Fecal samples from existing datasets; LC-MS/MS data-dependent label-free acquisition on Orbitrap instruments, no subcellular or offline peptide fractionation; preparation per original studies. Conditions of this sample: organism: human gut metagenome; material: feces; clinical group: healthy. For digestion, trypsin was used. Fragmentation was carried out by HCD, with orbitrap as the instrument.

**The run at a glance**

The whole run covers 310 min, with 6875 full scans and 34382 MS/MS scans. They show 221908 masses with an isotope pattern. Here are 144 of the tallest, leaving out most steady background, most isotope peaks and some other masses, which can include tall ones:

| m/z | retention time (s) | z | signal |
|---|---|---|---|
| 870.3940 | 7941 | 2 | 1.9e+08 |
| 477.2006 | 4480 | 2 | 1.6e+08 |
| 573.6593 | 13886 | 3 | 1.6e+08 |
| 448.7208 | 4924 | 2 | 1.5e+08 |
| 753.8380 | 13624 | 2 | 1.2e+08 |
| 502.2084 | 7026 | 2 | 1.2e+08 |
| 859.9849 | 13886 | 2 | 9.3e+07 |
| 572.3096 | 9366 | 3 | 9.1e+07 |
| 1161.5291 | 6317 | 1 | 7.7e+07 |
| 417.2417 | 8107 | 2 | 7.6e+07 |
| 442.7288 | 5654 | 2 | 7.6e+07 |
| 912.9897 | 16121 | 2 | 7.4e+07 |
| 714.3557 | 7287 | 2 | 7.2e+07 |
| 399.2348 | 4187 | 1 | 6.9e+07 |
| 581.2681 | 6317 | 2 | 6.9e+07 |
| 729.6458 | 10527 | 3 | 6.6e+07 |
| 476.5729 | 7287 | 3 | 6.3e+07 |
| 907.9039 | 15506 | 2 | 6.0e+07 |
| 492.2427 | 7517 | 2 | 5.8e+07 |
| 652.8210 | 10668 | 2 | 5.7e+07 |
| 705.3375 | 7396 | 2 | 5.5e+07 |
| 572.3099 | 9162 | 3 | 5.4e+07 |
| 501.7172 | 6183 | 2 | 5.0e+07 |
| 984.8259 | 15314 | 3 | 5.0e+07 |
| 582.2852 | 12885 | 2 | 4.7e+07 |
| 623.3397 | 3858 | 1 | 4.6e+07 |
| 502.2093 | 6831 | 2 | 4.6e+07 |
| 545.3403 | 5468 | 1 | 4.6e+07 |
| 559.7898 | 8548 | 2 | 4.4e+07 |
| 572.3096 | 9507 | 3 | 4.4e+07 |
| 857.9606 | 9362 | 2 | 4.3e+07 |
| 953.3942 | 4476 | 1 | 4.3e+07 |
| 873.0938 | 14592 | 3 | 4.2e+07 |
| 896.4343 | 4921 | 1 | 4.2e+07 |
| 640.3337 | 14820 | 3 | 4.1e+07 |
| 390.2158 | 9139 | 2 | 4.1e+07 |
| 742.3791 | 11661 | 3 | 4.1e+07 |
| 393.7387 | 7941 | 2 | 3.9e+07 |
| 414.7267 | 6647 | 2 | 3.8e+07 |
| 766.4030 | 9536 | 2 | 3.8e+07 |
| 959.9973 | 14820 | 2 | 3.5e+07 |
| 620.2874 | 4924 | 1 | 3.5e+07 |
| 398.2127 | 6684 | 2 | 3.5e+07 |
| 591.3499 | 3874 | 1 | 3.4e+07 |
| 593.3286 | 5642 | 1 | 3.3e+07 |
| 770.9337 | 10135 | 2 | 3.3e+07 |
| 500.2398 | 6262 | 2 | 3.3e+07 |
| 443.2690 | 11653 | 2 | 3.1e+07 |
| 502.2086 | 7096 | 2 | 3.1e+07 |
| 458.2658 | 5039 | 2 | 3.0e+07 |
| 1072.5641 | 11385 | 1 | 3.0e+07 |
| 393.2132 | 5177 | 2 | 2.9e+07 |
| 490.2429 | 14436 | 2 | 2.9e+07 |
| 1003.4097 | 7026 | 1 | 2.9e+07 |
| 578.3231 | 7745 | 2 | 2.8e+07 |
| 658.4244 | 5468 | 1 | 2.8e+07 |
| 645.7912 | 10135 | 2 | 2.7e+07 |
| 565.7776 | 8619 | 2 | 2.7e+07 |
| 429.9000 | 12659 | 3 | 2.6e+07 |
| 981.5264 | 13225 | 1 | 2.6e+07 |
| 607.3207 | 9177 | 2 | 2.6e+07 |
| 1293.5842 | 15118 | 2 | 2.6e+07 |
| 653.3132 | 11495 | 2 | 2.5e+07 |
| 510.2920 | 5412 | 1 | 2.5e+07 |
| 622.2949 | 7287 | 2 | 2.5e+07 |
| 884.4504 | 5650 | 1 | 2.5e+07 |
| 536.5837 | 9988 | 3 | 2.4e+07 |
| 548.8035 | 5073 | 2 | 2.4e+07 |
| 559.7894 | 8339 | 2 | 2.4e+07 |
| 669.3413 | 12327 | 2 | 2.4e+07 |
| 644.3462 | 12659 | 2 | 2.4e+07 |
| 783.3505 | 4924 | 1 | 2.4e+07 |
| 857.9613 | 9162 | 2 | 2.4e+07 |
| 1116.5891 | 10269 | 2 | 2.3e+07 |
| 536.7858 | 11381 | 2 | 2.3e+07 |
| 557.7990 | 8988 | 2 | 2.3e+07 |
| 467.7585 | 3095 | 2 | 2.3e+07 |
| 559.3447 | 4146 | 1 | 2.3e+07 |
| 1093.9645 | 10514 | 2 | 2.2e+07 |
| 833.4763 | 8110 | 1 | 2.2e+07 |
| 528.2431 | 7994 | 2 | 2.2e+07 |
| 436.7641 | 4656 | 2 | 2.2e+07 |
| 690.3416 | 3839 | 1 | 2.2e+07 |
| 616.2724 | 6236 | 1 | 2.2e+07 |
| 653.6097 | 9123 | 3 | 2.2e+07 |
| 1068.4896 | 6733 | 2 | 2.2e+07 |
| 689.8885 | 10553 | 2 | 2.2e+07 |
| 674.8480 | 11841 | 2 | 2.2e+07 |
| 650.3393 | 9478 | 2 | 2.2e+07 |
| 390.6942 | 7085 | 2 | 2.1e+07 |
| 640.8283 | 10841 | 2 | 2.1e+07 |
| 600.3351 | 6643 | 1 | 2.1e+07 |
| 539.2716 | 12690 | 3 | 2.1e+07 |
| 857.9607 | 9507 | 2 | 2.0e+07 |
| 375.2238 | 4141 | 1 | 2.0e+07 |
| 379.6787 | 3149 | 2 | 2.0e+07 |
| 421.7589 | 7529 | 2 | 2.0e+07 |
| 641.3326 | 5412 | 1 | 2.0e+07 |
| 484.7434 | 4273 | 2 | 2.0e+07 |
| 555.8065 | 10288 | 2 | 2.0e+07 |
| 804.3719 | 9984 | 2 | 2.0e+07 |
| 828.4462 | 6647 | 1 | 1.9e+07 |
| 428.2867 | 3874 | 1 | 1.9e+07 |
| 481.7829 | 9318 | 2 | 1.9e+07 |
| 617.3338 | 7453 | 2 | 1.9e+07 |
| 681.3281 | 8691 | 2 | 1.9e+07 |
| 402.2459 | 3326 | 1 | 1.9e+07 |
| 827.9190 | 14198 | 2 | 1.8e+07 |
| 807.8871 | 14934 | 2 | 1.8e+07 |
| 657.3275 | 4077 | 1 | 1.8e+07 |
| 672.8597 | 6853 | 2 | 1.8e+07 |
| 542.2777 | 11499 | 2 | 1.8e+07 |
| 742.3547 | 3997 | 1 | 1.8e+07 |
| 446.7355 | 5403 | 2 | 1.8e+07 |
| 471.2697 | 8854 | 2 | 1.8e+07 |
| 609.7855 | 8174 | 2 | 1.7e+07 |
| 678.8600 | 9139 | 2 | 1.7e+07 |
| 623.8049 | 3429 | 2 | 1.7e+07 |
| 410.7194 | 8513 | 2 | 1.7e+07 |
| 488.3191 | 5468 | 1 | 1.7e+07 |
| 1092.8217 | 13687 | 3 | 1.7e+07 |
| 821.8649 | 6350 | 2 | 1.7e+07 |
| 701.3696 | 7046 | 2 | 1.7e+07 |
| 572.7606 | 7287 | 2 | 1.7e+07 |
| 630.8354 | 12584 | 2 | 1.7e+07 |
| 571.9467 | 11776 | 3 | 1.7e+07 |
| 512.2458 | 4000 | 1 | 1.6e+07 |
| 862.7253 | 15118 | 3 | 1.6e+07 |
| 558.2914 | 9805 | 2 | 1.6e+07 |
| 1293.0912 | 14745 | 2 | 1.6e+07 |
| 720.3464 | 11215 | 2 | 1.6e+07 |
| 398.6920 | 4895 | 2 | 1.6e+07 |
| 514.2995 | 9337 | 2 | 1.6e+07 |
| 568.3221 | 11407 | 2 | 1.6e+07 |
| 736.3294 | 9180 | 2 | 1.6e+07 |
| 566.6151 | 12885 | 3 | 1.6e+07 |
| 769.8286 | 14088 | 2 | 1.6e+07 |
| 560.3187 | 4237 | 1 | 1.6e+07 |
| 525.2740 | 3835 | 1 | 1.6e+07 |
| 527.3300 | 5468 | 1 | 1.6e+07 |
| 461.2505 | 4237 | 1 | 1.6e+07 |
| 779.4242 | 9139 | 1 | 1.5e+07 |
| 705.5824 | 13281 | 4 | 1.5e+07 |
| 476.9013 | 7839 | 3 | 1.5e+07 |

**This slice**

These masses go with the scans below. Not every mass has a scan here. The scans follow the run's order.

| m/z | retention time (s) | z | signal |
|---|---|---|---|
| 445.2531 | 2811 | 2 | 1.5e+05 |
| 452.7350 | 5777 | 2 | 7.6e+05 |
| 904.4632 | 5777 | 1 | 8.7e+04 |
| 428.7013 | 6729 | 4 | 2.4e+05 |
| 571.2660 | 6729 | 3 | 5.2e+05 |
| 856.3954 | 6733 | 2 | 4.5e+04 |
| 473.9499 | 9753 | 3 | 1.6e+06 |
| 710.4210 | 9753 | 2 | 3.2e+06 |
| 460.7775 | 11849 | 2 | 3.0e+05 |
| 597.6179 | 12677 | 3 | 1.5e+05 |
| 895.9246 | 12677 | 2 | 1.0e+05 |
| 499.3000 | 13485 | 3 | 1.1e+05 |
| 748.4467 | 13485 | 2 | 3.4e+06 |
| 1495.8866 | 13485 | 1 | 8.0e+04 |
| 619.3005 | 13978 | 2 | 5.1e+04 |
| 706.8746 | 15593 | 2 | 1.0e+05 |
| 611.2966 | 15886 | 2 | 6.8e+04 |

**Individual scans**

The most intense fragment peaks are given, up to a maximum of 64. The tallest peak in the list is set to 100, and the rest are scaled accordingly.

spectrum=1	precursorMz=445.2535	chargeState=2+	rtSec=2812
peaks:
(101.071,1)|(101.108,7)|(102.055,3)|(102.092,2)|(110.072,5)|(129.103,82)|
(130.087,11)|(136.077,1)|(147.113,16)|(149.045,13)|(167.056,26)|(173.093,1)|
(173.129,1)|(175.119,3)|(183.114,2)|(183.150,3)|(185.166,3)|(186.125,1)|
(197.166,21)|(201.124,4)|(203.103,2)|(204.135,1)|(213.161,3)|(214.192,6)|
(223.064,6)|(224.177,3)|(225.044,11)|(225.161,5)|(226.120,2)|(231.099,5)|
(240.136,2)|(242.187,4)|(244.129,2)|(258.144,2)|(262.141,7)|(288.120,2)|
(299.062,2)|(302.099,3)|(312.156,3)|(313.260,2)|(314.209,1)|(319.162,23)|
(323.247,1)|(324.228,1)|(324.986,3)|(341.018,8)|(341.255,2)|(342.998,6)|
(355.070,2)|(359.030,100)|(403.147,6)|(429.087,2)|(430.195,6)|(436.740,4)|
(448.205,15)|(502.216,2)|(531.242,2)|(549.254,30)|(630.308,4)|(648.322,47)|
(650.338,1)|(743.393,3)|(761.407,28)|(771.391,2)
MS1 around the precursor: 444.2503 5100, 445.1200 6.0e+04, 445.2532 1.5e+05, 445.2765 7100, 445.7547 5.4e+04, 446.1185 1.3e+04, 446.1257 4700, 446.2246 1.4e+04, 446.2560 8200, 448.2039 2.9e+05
Leading candidate: KIVTEGDK
ID confidence: very high, 99%
Peak labels: y1-18 at 129.103; y6 at 648.322; y5 at 549.254; y7 at 761.407; y3 at 319.162; y1 at 147.113; y4 at 448.205; y1-17 at 130.087; y2 at 262.141; a1 at 101.108; a2 at 214.192; int TEGD at 403.147; y4-18 at 430.195; b2-17 at 225.161; precursor-17^2 at 436.740; y6-18 at 630.308; b2 at 242.187; b2-18 at 224.177; b7 at 743.393; immonium E at 102.055; int EGD at 302.099; y5-18 at 531.242; y2-18 at 244.129; b3 at 341.255; a3 at 313.260; int TEG at 288.120; b3-18 at 323.247; b3-17 at 324.228; int IVT at 314.209

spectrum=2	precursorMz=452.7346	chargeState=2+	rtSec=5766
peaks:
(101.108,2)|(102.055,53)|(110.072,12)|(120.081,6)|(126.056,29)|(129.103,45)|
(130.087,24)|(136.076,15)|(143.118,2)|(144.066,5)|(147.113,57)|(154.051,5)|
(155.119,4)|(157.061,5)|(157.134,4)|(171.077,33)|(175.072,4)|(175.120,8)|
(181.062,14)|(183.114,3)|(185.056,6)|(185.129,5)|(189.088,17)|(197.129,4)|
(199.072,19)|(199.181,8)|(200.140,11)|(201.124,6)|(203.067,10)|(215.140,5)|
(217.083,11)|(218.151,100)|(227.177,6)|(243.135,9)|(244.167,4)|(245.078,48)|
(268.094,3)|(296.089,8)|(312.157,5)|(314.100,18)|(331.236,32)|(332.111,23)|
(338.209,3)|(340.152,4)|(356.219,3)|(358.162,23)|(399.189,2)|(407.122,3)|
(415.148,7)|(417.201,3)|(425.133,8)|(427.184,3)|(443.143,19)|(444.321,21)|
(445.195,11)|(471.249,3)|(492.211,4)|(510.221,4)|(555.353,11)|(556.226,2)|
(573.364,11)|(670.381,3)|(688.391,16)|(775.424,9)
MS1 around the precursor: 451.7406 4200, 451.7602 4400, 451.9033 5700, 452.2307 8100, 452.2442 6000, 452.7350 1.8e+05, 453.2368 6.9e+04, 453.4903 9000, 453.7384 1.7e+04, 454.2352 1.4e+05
Leading candidate: ESDELIAK
ID confidence: very high, 99%
Peak labels: y2 at 218.151; y1 at 147.113; a1 at 102.055; int DE at 245.078; y1-18 at 129.103; y3 at 331.236; y1-17 at 130.087; int DEL at 358.162; b3 at 332.111; y4 at 444.321; b4-18 at 443.143; b2-18 at 199.072; b3-18 at 314.100; a2 at 189.088; y6 at 688.391; int SDEL at 445.195; y5 at 573.364; b2 at 217.083; y2-18 at 200.140; y5-18 at 555.353; int SD at 203.067; int EL at 243.135; y7 at 775.424; int LI-28 at 199.181; int SD-18 at 185.056; int LI at 227.177; y2-17 at 201.124; int EL-28 at 215.140; int IA at 185.129; int SD-28 at 175.072; int DEL-18 at 340.152; int IA-28 at 157.134; y6-18 at 670.381; int DELI at 471.249; int ELI at 356.219; int ELI-18 at 338.209; b5-18 at 556.226; immonium K at 101.108

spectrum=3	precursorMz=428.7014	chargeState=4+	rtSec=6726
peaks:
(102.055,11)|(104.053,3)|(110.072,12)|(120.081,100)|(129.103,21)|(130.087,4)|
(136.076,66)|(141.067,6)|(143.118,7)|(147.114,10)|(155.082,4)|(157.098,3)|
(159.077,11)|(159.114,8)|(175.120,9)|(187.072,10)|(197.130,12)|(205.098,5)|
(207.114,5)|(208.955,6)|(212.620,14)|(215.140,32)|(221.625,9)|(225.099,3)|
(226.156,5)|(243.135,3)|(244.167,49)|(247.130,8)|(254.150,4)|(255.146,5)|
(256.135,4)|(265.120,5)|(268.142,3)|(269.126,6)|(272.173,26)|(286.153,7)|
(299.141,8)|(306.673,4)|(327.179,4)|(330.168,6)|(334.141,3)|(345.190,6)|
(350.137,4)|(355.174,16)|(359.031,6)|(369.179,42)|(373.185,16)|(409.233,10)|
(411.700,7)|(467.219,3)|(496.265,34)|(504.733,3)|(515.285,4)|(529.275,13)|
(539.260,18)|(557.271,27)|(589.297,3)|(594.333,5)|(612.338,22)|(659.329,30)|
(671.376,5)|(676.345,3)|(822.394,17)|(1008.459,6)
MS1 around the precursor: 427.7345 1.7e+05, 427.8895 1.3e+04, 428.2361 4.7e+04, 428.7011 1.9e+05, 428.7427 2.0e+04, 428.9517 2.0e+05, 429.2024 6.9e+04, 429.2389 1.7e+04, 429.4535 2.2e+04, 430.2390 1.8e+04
Leading candidate: ERSPSFGEYYSHPR
ID confidence: very high, 99%
Peak labels: immonium F at 120.081; immonium Y at 136.076; y4 at 496.265; y5 at 659.329; b5 at 557.271; y2 at 272.173; b5-18 at 539.260; y6 at 822.394; b3 at 373.185; b3-18 at 355.174; a5 at 529.275; immonium H at 110.072; a1 at 102.055; int GE-28 at 159.077; int GE at 187.072; y3 at 409.233; y1 at 175.120; b2 at 286.153; y6^2 at 411.700; y5^2 at 330.168; a3 at 345.190; b2-17 at 269.126; y8 at 1008.459; y2-17 at 255.146; int FG at 205.098; int GEY at 350.137; y8^2 at 504.733; y7-18^2 at 467.219; int FGE at 334.141; b2-18 at 268.142; int SH at 225.099

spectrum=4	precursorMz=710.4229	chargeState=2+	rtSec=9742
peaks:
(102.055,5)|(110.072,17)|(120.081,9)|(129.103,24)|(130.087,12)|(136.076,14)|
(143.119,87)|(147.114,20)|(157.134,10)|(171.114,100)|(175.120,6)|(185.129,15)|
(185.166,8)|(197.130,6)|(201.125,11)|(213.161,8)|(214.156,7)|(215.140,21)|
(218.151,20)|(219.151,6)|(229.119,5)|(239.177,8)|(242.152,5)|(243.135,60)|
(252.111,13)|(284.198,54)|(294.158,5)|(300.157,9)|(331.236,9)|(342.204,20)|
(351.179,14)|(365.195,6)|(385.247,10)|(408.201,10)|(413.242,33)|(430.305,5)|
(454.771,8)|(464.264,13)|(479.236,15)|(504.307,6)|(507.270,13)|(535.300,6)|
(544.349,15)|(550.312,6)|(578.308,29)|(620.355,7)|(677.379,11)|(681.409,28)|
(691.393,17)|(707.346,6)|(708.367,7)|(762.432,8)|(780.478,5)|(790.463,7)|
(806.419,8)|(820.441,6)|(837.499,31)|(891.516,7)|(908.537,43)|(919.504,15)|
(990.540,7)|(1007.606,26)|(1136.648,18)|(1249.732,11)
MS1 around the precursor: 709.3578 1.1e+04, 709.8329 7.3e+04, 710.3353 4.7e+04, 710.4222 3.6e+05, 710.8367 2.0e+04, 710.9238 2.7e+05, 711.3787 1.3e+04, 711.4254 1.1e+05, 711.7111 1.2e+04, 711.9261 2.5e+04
Leading candidate: AVLEVAGVHNVLAK
ID confidence: very high, 99%
Peak labels: b2 at 171.114; a2 at 143.119; int LE at 243.135; b3 at 284.198; y9 at 908.537; b4 at 413.242; y8 at 837.499; y6 at 681.409; y10 at 1007.606; y1-18 at 129.103; int LE-28 at 215.140; y1 at 147.114; y2 at 218.151; int VLE at 342.204; y11 at 1136.648; immonium H at 110.072; y5 at 544.349; int LA at 185.129; int VHN at 351.179; int HN at 252.111; int HNVL at 464.264; y1-17 at 130.087; y2-17 at 201.125; y12 at 1249.732; a4 at 385.247; int GVHN at 408.201; int LA-28 at 157.134; int EVA at 300.157; y3 at 331.236; y9^2 at 454.771; int VL at 213.161; int VL-28 at 185.166; y9-17 at 891.516; b10 at 990.540; int AGVH at 365.195; y10^2 at 504.307; y4 at 430.305; int GVH at 294.158; y7 at 780.478; immonium E at 102.055; int EV at 229.119

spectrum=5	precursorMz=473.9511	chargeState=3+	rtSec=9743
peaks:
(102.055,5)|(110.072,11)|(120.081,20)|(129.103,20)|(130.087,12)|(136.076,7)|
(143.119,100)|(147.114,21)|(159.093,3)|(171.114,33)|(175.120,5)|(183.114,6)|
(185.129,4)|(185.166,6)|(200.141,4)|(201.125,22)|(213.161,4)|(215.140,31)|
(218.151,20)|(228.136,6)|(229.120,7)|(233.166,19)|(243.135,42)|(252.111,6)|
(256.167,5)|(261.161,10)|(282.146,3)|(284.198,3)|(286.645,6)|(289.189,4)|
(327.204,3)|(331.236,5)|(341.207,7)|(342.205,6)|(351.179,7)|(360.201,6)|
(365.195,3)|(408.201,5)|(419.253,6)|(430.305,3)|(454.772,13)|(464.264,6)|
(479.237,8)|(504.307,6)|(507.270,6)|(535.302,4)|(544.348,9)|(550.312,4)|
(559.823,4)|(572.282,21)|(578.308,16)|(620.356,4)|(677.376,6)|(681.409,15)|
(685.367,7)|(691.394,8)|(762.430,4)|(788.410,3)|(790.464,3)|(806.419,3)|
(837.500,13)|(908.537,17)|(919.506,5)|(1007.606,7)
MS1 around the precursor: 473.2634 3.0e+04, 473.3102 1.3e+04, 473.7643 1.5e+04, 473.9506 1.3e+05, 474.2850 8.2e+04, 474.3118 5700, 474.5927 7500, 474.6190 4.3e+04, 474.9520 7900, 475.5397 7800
The same neutral mass as scan 4, in a different charge state and at about the same time. The peaks in common include that scan's y4, y5, y6, y8, y9, y9^2, y10 and y10^2.
Leading candidate: AVLEVAGVHNVLAK
ID confidence: very high, 99%
Peak labels: a2 at 143.119; int LE at 243.135; b2 at 171.114; int LE-28 at 215.140; y2-17 at 201.125; y1 at 147.114; y2 at 218.151; y1-18 at 129.103; y9 at 908.537; y6 at 681.409; y9^2 at 454.772; y8 at 837.500; y1-17 at 130.087; immonium H at 110.072; y5 at 544.348; y10 at 1007.606; int VHN at 351.179; y6^2 at 341.207; int EV at 229.120; y8^2 at 419.253; int VL-28 at 185.166; int HNVL at 464.264; int HN at 252.111; int VLE at 342.205; y10^2 at 504.307; int VAG at 228.136; immonium E at 102.055; int GVHN at 408.201; y3 at 331.236; int LA at 185.129; y11-18^2 at 559.823; y2-18 at 200.141; int VL at 213.161; int NVL at 327.204; int AGVH at 365.195; b3 at 284.198; y4 at 430.305

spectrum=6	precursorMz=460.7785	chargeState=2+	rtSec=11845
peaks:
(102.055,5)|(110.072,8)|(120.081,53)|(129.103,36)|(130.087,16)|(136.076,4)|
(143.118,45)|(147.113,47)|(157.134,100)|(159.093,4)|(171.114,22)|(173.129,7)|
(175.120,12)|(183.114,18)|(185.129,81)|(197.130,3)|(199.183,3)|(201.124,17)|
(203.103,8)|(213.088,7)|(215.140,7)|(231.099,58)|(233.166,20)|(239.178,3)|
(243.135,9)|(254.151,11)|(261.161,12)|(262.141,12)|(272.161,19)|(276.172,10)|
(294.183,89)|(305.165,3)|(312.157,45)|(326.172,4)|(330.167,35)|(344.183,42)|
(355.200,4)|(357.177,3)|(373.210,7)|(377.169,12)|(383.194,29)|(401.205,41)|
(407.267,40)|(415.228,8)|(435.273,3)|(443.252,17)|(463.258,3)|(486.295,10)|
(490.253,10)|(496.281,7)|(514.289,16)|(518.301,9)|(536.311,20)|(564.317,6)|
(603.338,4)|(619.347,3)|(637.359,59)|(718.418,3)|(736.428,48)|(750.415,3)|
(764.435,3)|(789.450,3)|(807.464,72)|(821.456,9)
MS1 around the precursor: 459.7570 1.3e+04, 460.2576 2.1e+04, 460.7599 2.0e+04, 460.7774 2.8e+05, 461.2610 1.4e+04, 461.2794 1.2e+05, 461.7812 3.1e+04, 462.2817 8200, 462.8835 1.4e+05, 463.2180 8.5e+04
Leading candidate: IAVTELFK
ID confidence: very high, 99%
Peak labels: a2 at 157.134; y2 at 294.183; b2 at 185.129; y7 at 807.464; y5 at 637.359; int TE at 231.099; immonium F at 120.081; y6 at 736.428; y1 at 147.113; int VTE-18 at 312.157; int AV-28 at 143.118; int TEL at 344.183; int AVTE at 401.205; y3 at 407.267; y1-18 at 129.103; int VTE at 330.167; int AV at 171.114; y4 at 536.311; int LF-28 at 233.166; int AVT at 272.161; int VT-18 at 183.114; int VTEL at 443.252; int VT at 201.124; b5 at 514.289; y1-17 at 130.087; int LF at 261.161; int AVT-18 at 254.151; a5 at 486.295; y2-18 at 276.172; y4-18 at 518.301; int EL at 243.135; int TE-28 at 203.103; int TE-18 at 213.088; b5-18 at 496.281; int EL-28 at 215.140; int VT-28 at 173.129; immonium E at 102.055; int TEL-18 at 326.172; y6-18 at 718.418; y5-18 at 619.347; y7-18 at 789.450

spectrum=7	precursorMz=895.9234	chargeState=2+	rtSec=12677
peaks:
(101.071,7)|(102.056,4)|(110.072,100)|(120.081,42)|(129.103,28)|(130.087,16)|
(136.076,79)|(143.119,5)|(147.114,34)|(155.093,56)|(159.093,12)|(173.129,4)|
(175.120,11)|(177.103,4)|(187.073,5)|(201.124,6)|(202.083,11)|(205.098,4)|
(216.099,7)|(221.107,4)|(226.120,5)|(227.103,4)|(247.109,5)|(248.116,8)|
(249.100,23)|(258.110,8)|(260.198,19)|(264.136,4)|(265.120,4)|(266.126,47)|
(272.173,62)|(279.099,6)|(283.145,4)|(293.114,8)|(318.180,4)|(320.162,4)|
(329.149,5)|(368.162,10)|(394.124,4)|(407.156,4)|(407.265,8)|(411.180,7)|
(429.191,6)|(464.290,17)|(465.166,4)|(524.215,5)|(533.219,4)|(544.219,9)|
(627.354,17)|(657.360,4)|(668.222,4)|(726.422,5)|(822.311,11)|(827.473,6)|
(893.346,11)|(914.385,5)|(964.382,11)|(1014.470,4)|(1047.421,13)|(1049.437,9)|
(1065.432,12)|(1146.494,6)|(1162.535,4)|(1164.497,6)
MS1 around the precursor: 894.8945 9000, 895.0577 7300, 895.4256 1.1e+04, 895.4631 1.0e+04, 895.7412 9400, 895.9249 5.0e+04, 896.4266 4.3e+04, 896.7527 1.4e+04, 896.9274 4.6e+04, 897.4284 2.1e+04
Leading candidate: HQYDYDAATVYGFLK
ID confidence: very high, 99%
Peak labels: immonium H at 110.072; immonium Y at 136.076; b2 at 266.126; immonium F at 120.081; y1 at 147.114; y1-18 at 129.103; b2-17 at 249.100; y2 at 260.198; y4 at 464.290; y5 at 627.354; y1-17 at 130.087; b9-18 at 1047.421; b9 at 1065.432; b7 at 893.346; b8 at 964.382; b6 at 822.311; int YGF at 368.162; b4 at 544.219; int DAA at 258.110; y3 at 407.265; b2-18 at 248.116; immonium Q at 101.071; b3-18 at 411.180; y7 at 827.473; int YD at 279.099; b10 at 1164.497; b10-18 at 1146.494; int TV at 201.124; b3 at 429.191; b9-18^2 at 524.215; int DA at 187.073; y6 at 726.422; int GF-28 at 177.103; int GF at 205.098; int TV-28 at 173.129; int DYD at 394.124; int VYG at 320.162; int QYD at 407.156; int DYDA at 465.166; b9^2 at 533.219

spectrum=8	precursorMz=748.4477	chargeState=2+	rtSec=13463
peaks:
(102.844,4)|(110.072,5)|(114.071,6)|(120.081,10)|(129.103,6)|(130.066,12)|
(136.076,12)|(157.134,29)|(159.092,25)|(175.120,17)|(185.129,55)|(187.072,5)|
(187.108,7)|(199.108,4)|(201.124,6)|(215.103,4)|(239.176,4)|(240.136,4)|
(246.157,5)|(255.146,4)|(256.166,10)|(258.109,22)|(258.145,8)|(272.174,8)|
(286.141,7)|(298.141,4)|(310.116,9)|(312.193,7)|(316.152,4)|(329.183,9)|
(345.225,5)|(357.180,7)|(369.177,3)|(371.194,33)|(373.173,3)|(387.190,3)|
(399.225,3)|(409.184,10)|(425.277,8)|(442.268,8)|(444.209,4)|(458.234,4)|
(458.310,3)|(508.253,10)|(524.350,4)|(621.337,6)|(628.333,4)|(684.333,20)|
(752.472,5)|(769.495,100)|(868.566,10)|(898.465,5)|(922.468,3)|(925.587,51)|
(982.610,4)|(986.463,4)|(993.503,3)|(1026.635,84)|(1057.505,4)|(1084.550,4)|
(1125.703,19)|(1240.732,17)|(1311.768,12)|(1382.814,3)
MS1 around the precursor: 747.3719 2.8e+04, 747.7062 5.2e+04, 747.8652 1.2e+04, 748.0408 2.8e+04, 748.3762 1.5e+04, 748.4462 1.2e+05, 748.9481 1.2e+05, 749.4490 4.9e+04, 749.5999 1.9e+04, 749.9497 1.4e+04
Leading candidate: LAADVTGVPTLLVAR
ID confidence: very high, 99%
Peak labels: y7 at 769.495; y10 at 1026.635; b2 at 185.129; y9 at 925.587; b4 at 371.194; a2 at 157.134; int AAD at 258.109; y11 at 1125.703; y1 at 175.120; y12 at 1240.732; y13 at 1311.768; b3 at 256.166; y8 at 868.566; int PTLL at 425.277; int VTG at 258.145; int AADV at 357.180; int ADV at 286.141; int PTL at 312.193; int DV-28 at 187.108; int VT at 201.124; int AD at 187.072; y7-17 at 752.472; y2 at 246.157; y3 at 345.225; int DVT at 316.152; int PT at 199.108; int PTLLV at 524.350; int VTG-18 at 240.136; int DV at 215.103; int DVT-18 at 298.141; b7 at 628.333; int DVTG at 373.173; y14 at 1382.814; int ADVT at 387.190; y4 at 458.310

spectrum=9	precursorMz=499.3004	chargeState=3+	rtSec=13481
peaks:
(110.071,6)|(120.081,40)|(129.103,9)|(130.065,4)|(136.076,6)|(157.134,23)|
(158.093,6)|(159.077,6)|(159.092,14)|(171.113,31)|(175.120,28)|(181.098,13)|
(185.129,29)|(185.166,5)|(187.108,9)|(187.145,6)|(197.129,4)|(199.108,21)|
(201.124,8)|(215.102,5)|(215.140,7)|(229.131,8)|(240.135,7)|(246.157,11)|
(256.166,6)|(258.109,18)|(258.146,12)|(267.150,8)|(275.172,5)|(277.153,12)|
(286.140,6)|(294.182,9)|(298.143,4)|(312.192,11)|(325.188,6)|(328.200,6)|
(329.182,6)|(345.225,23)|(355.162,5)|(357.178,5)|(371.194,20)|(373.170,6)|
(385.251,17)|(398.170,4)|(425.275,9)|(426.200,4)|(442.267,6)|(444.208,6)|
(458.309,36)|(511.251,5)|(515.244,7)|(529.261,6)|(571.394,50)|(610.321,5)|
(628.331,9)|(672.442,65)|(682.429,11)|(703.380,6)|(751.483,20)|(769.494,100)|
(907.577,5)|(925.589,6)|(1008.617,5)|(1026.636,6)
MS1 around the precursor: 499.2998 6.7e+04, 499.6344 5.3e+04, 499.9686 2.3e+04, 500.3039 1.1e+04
The same neutral mass as scan 8, in a different charge state and at about the same time. The peaks in common include scan 8's b7, y1, y2, y3, y4, y7, y9 and y10.
Leading candidate: LAADVTGVPTLLVAR
ID confidence: very high, 99%
Peak labels: y7 at 769.494; y6 at 672.442; y5 at 571.394; y4 at 458.309; int VA at 171.113; b2 at 185.129; y1 at 175.120; y3 at 345.225; a2 at 157.134; int PT at 199.108; y7-18 at 751.483; b4 at 371.194; int AAD at 258.109; y7^2 at 385.251; int PT-18 at 181.098; int VTG at 258.146; int PTL at 312.192; y2 at 246.157; b7 at 628.331; int DV-28 at 187.108; int PTL-18 at 294.182; int PTLL at 425.275; int VT at 201.124; y2-17 at 229.131; int TL at 215.140; int VTG-18 at 240.135; b3 at 256.166; y3-17 at 328.200; y10 at 1026.636; int TL-28 at 187.145; y9 at 925.589; int ADV at 286.140; int DVTG at 373.170; int TG at 159.077; y1-17 at 158.093; b7-18 at 610.321; y10-18 at 1008.617; int AADV at 357.178; int DV at 215.102; y9-18 at 907.577; int VP at 197.129

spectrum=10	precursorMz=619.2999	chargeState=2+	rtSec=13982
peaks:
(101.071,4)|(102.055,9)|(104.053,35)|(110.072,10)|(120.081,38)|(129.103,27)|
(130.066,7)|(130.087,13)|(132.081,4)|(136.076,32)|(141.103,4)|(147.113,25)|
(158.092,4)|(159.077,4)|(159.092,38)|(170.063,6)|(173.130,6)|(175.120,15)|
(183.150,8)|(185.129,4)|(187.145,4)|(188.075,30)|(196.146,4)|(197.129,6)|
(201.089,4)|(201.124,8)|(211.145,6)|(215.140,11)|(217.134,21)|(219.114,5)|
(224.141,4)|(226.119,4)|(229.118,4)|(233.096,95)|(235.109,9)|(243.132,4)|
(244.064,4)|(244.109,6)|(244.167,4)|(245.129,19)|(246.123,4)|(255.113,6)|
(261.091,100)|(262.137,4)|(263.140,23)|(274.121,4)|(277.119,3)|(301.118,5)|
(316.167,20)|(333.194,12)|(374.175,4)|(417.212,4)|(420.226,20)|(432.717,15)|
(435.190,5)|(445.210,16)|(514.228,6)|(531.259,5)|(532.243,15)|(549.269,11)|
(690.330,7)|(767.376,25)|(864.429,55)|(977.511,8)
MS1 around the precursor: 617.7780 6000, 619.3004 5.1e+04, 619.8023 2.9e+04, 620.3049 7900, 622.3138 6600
Leading candidate: MELPFAESWK
ID confidence: high, 95%
Peak labels: b2 at 261.091; a2 at 233.096; y7 at 864.429; immonium W at 159.092; immonium F at 120.081; immonium M at 104.053; y1-18 at 129.103; y1 at 147.113; y6 at 767.376; int PF-28 at 217.134; y2-17 at 316.167; y3 at 420.226; int PF at 245.129; int PFAE at 445.210; y4-17 at 532.243; y7^2 at 432.717; y1-17 at 130.087; y2 at 333.194; y4 at 549.269; immonium E at 102.055; int LP-28 at 183.150; y8 at 977.511; int LP at 211.145; int FAES at 435.190; int FA at 219.114; y4-18 at 531.259; int SW at 274.121; b3 at 374.175; int AE at 201.089; int SW-28 at 246.123

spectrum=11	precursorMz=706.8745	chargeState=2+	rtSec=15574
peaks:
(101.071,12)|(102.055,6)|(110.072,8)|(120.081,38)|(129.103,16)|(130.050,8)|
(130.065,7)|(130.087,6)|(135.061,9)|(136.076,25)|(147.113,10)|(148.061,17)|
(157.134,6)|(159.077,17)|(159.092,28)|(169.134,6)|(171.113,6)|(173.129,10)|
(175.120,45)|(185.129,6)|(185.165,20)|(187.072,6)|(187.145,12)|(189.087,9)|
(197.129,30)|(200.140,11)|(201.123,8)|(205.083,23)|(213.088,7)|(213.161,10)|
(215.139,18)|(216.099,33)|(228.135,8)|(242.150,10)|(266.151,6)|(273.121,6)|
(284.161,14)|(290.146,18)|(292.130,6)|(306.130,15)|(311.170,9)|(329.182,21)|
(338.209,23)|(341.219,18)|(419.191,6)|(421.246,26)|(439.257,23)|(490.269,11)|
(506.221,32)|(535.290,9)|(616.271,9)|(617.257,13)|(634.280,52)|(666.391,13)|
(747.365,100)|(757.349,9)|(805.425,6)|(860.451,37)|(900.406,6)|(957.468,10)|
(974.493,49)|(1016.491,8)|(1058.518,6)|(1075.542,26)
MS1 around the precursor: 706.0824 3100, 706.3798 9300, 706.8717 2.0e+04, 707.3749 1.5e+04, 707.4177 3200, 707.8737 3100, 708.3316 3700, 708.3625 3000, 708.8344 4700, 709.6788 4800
Leading candidate: [Gln->pyro-Glu]-QILTNIIQSEDR
ID confidence: very high, 99%
Peak labels: y6 at 747.365; y5 at 634.280; y8 at 974.493; y1 at 175.120; y7 at 860.451; int TN at 216.099; y4 at 506.221; a2 at 197.129; b4-18 at 421.246; y9 at 1075.542; b3 at 338.209; b4 at 439.257; int LTN at 329.182; int LT at 215.139; int NII at 341.219; y2 at 290.146; y5-17 at 617.257; b6 at 666.391; int LT-28 at 187.145; immonium Q at 101.071; int NI-28 at 200.140; int IQ at 242.150; y8-17 at 957.468; int LTN-18 at 311.170; y5-18 at 616.271; b5-18 at 535.290; int NI at 228.135; y9-17 at 1058.518; y2-17 at 273.121; immonium E at 102.055; y3 at 419.191

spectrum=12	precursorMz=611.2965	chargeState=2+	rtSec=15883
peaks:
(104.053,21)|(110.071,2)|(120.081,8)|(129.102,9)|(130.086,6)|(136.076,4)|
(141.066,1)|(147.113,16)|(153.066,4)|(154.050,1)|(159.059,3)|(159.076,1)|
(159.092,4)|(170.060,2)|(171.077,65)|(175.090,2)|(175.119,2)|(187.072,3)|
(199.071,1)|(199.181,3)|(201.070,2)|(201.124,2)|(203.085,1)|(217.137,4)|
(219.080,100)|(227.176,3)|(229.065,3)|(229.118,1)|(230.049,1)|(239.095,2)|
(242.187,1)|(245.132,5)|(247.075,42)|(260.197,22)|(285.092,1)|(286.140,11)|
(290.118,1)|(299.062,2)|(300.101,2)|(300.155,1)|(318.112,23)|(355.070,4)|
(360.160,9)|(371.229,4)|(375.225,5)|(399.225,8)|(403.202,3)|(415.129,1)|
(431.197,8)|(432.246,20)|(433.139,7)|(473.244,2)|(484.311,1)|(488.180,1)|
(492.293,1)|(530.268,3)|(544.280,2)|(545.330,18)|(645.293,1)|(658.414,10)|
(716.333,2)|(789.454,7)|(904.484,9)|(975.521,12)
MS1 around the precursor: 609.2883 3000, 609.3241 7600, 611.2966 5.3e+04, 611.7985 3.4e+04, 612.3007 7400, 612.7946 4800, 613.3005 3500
Leading candidate: DMADMLLGDIK
ID confidence: very high, 99%
Peak labels: a2 at 219.080; b2 at 247.075; b3 at 318.112; y2 at 260.197; immonium M at 104.053; y4 at 432.246; y5 at 545.330; y1 at 147.113; y9 at 975.521; int LGD at 286.140; y6 at 658.414; int DML at 360.160; y1-18 at 129.102; y8 at 904.484; int LLGD at 399.225; int ADML at 431.197; y7 at 789.454; b4 at 433.139; y1-17 at 130.086; y3 at 375.225; int ML at 245.132; int ML-28 at 217.137; b2-18 at 229.065; int LL-28 at 199.181; int LL at 227.176; int AD at 187.072; b3-18 at 300.101; int DI-28 at 201.124; int DMLL at 473.244; int MA-28 at 175.090; int MA at 203.085; int AD-28 at 159.076; a3 at 290.118; y2-18 at 242.187; int DI at 229.118; b4-18 at 415.129

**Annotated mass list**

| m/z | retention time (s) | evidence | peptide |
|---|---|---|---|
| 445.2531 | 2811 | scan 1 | KIVTEGDK |
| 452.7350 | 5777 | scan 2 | ESDELIAK |
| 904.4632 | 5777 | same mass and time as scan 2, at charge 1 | ESDELIAK |
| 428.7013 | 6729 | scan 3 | ERSPSFGEYYSHPR |
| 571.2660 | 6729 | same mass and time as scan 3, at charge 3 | ERSPSFGEYYSHPR |
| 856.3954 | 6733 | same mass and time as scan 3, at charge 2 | ERSPSFGEYYSHPR |
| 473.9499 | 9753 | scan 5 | AVLEVAGVHNVLAK |
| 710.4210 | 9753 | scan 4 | AVLEVAGVHNVLAK |
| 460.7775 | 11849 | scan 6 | IAVTELFK |
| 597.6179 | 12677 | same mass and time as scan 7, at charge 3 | HQYDYDAATVYGFLK |
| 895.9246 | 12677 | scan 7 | HQYDYDAATVYGFLK |
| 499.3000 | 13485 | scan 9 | LAADVTGVPTLLVAR |
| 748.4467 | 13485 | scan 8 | LAADVTGVPTLLVAR |
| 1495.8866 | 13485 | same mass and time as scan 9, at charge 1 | LAADVTGVPTLLVAR |
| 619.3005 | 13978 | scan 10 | MELPFAESWK |
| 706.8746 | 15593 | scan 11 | [Gln->pyro-Glu]-QILTNIIQSEDR |
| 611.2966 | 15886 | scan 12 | DMADMLLGDIK |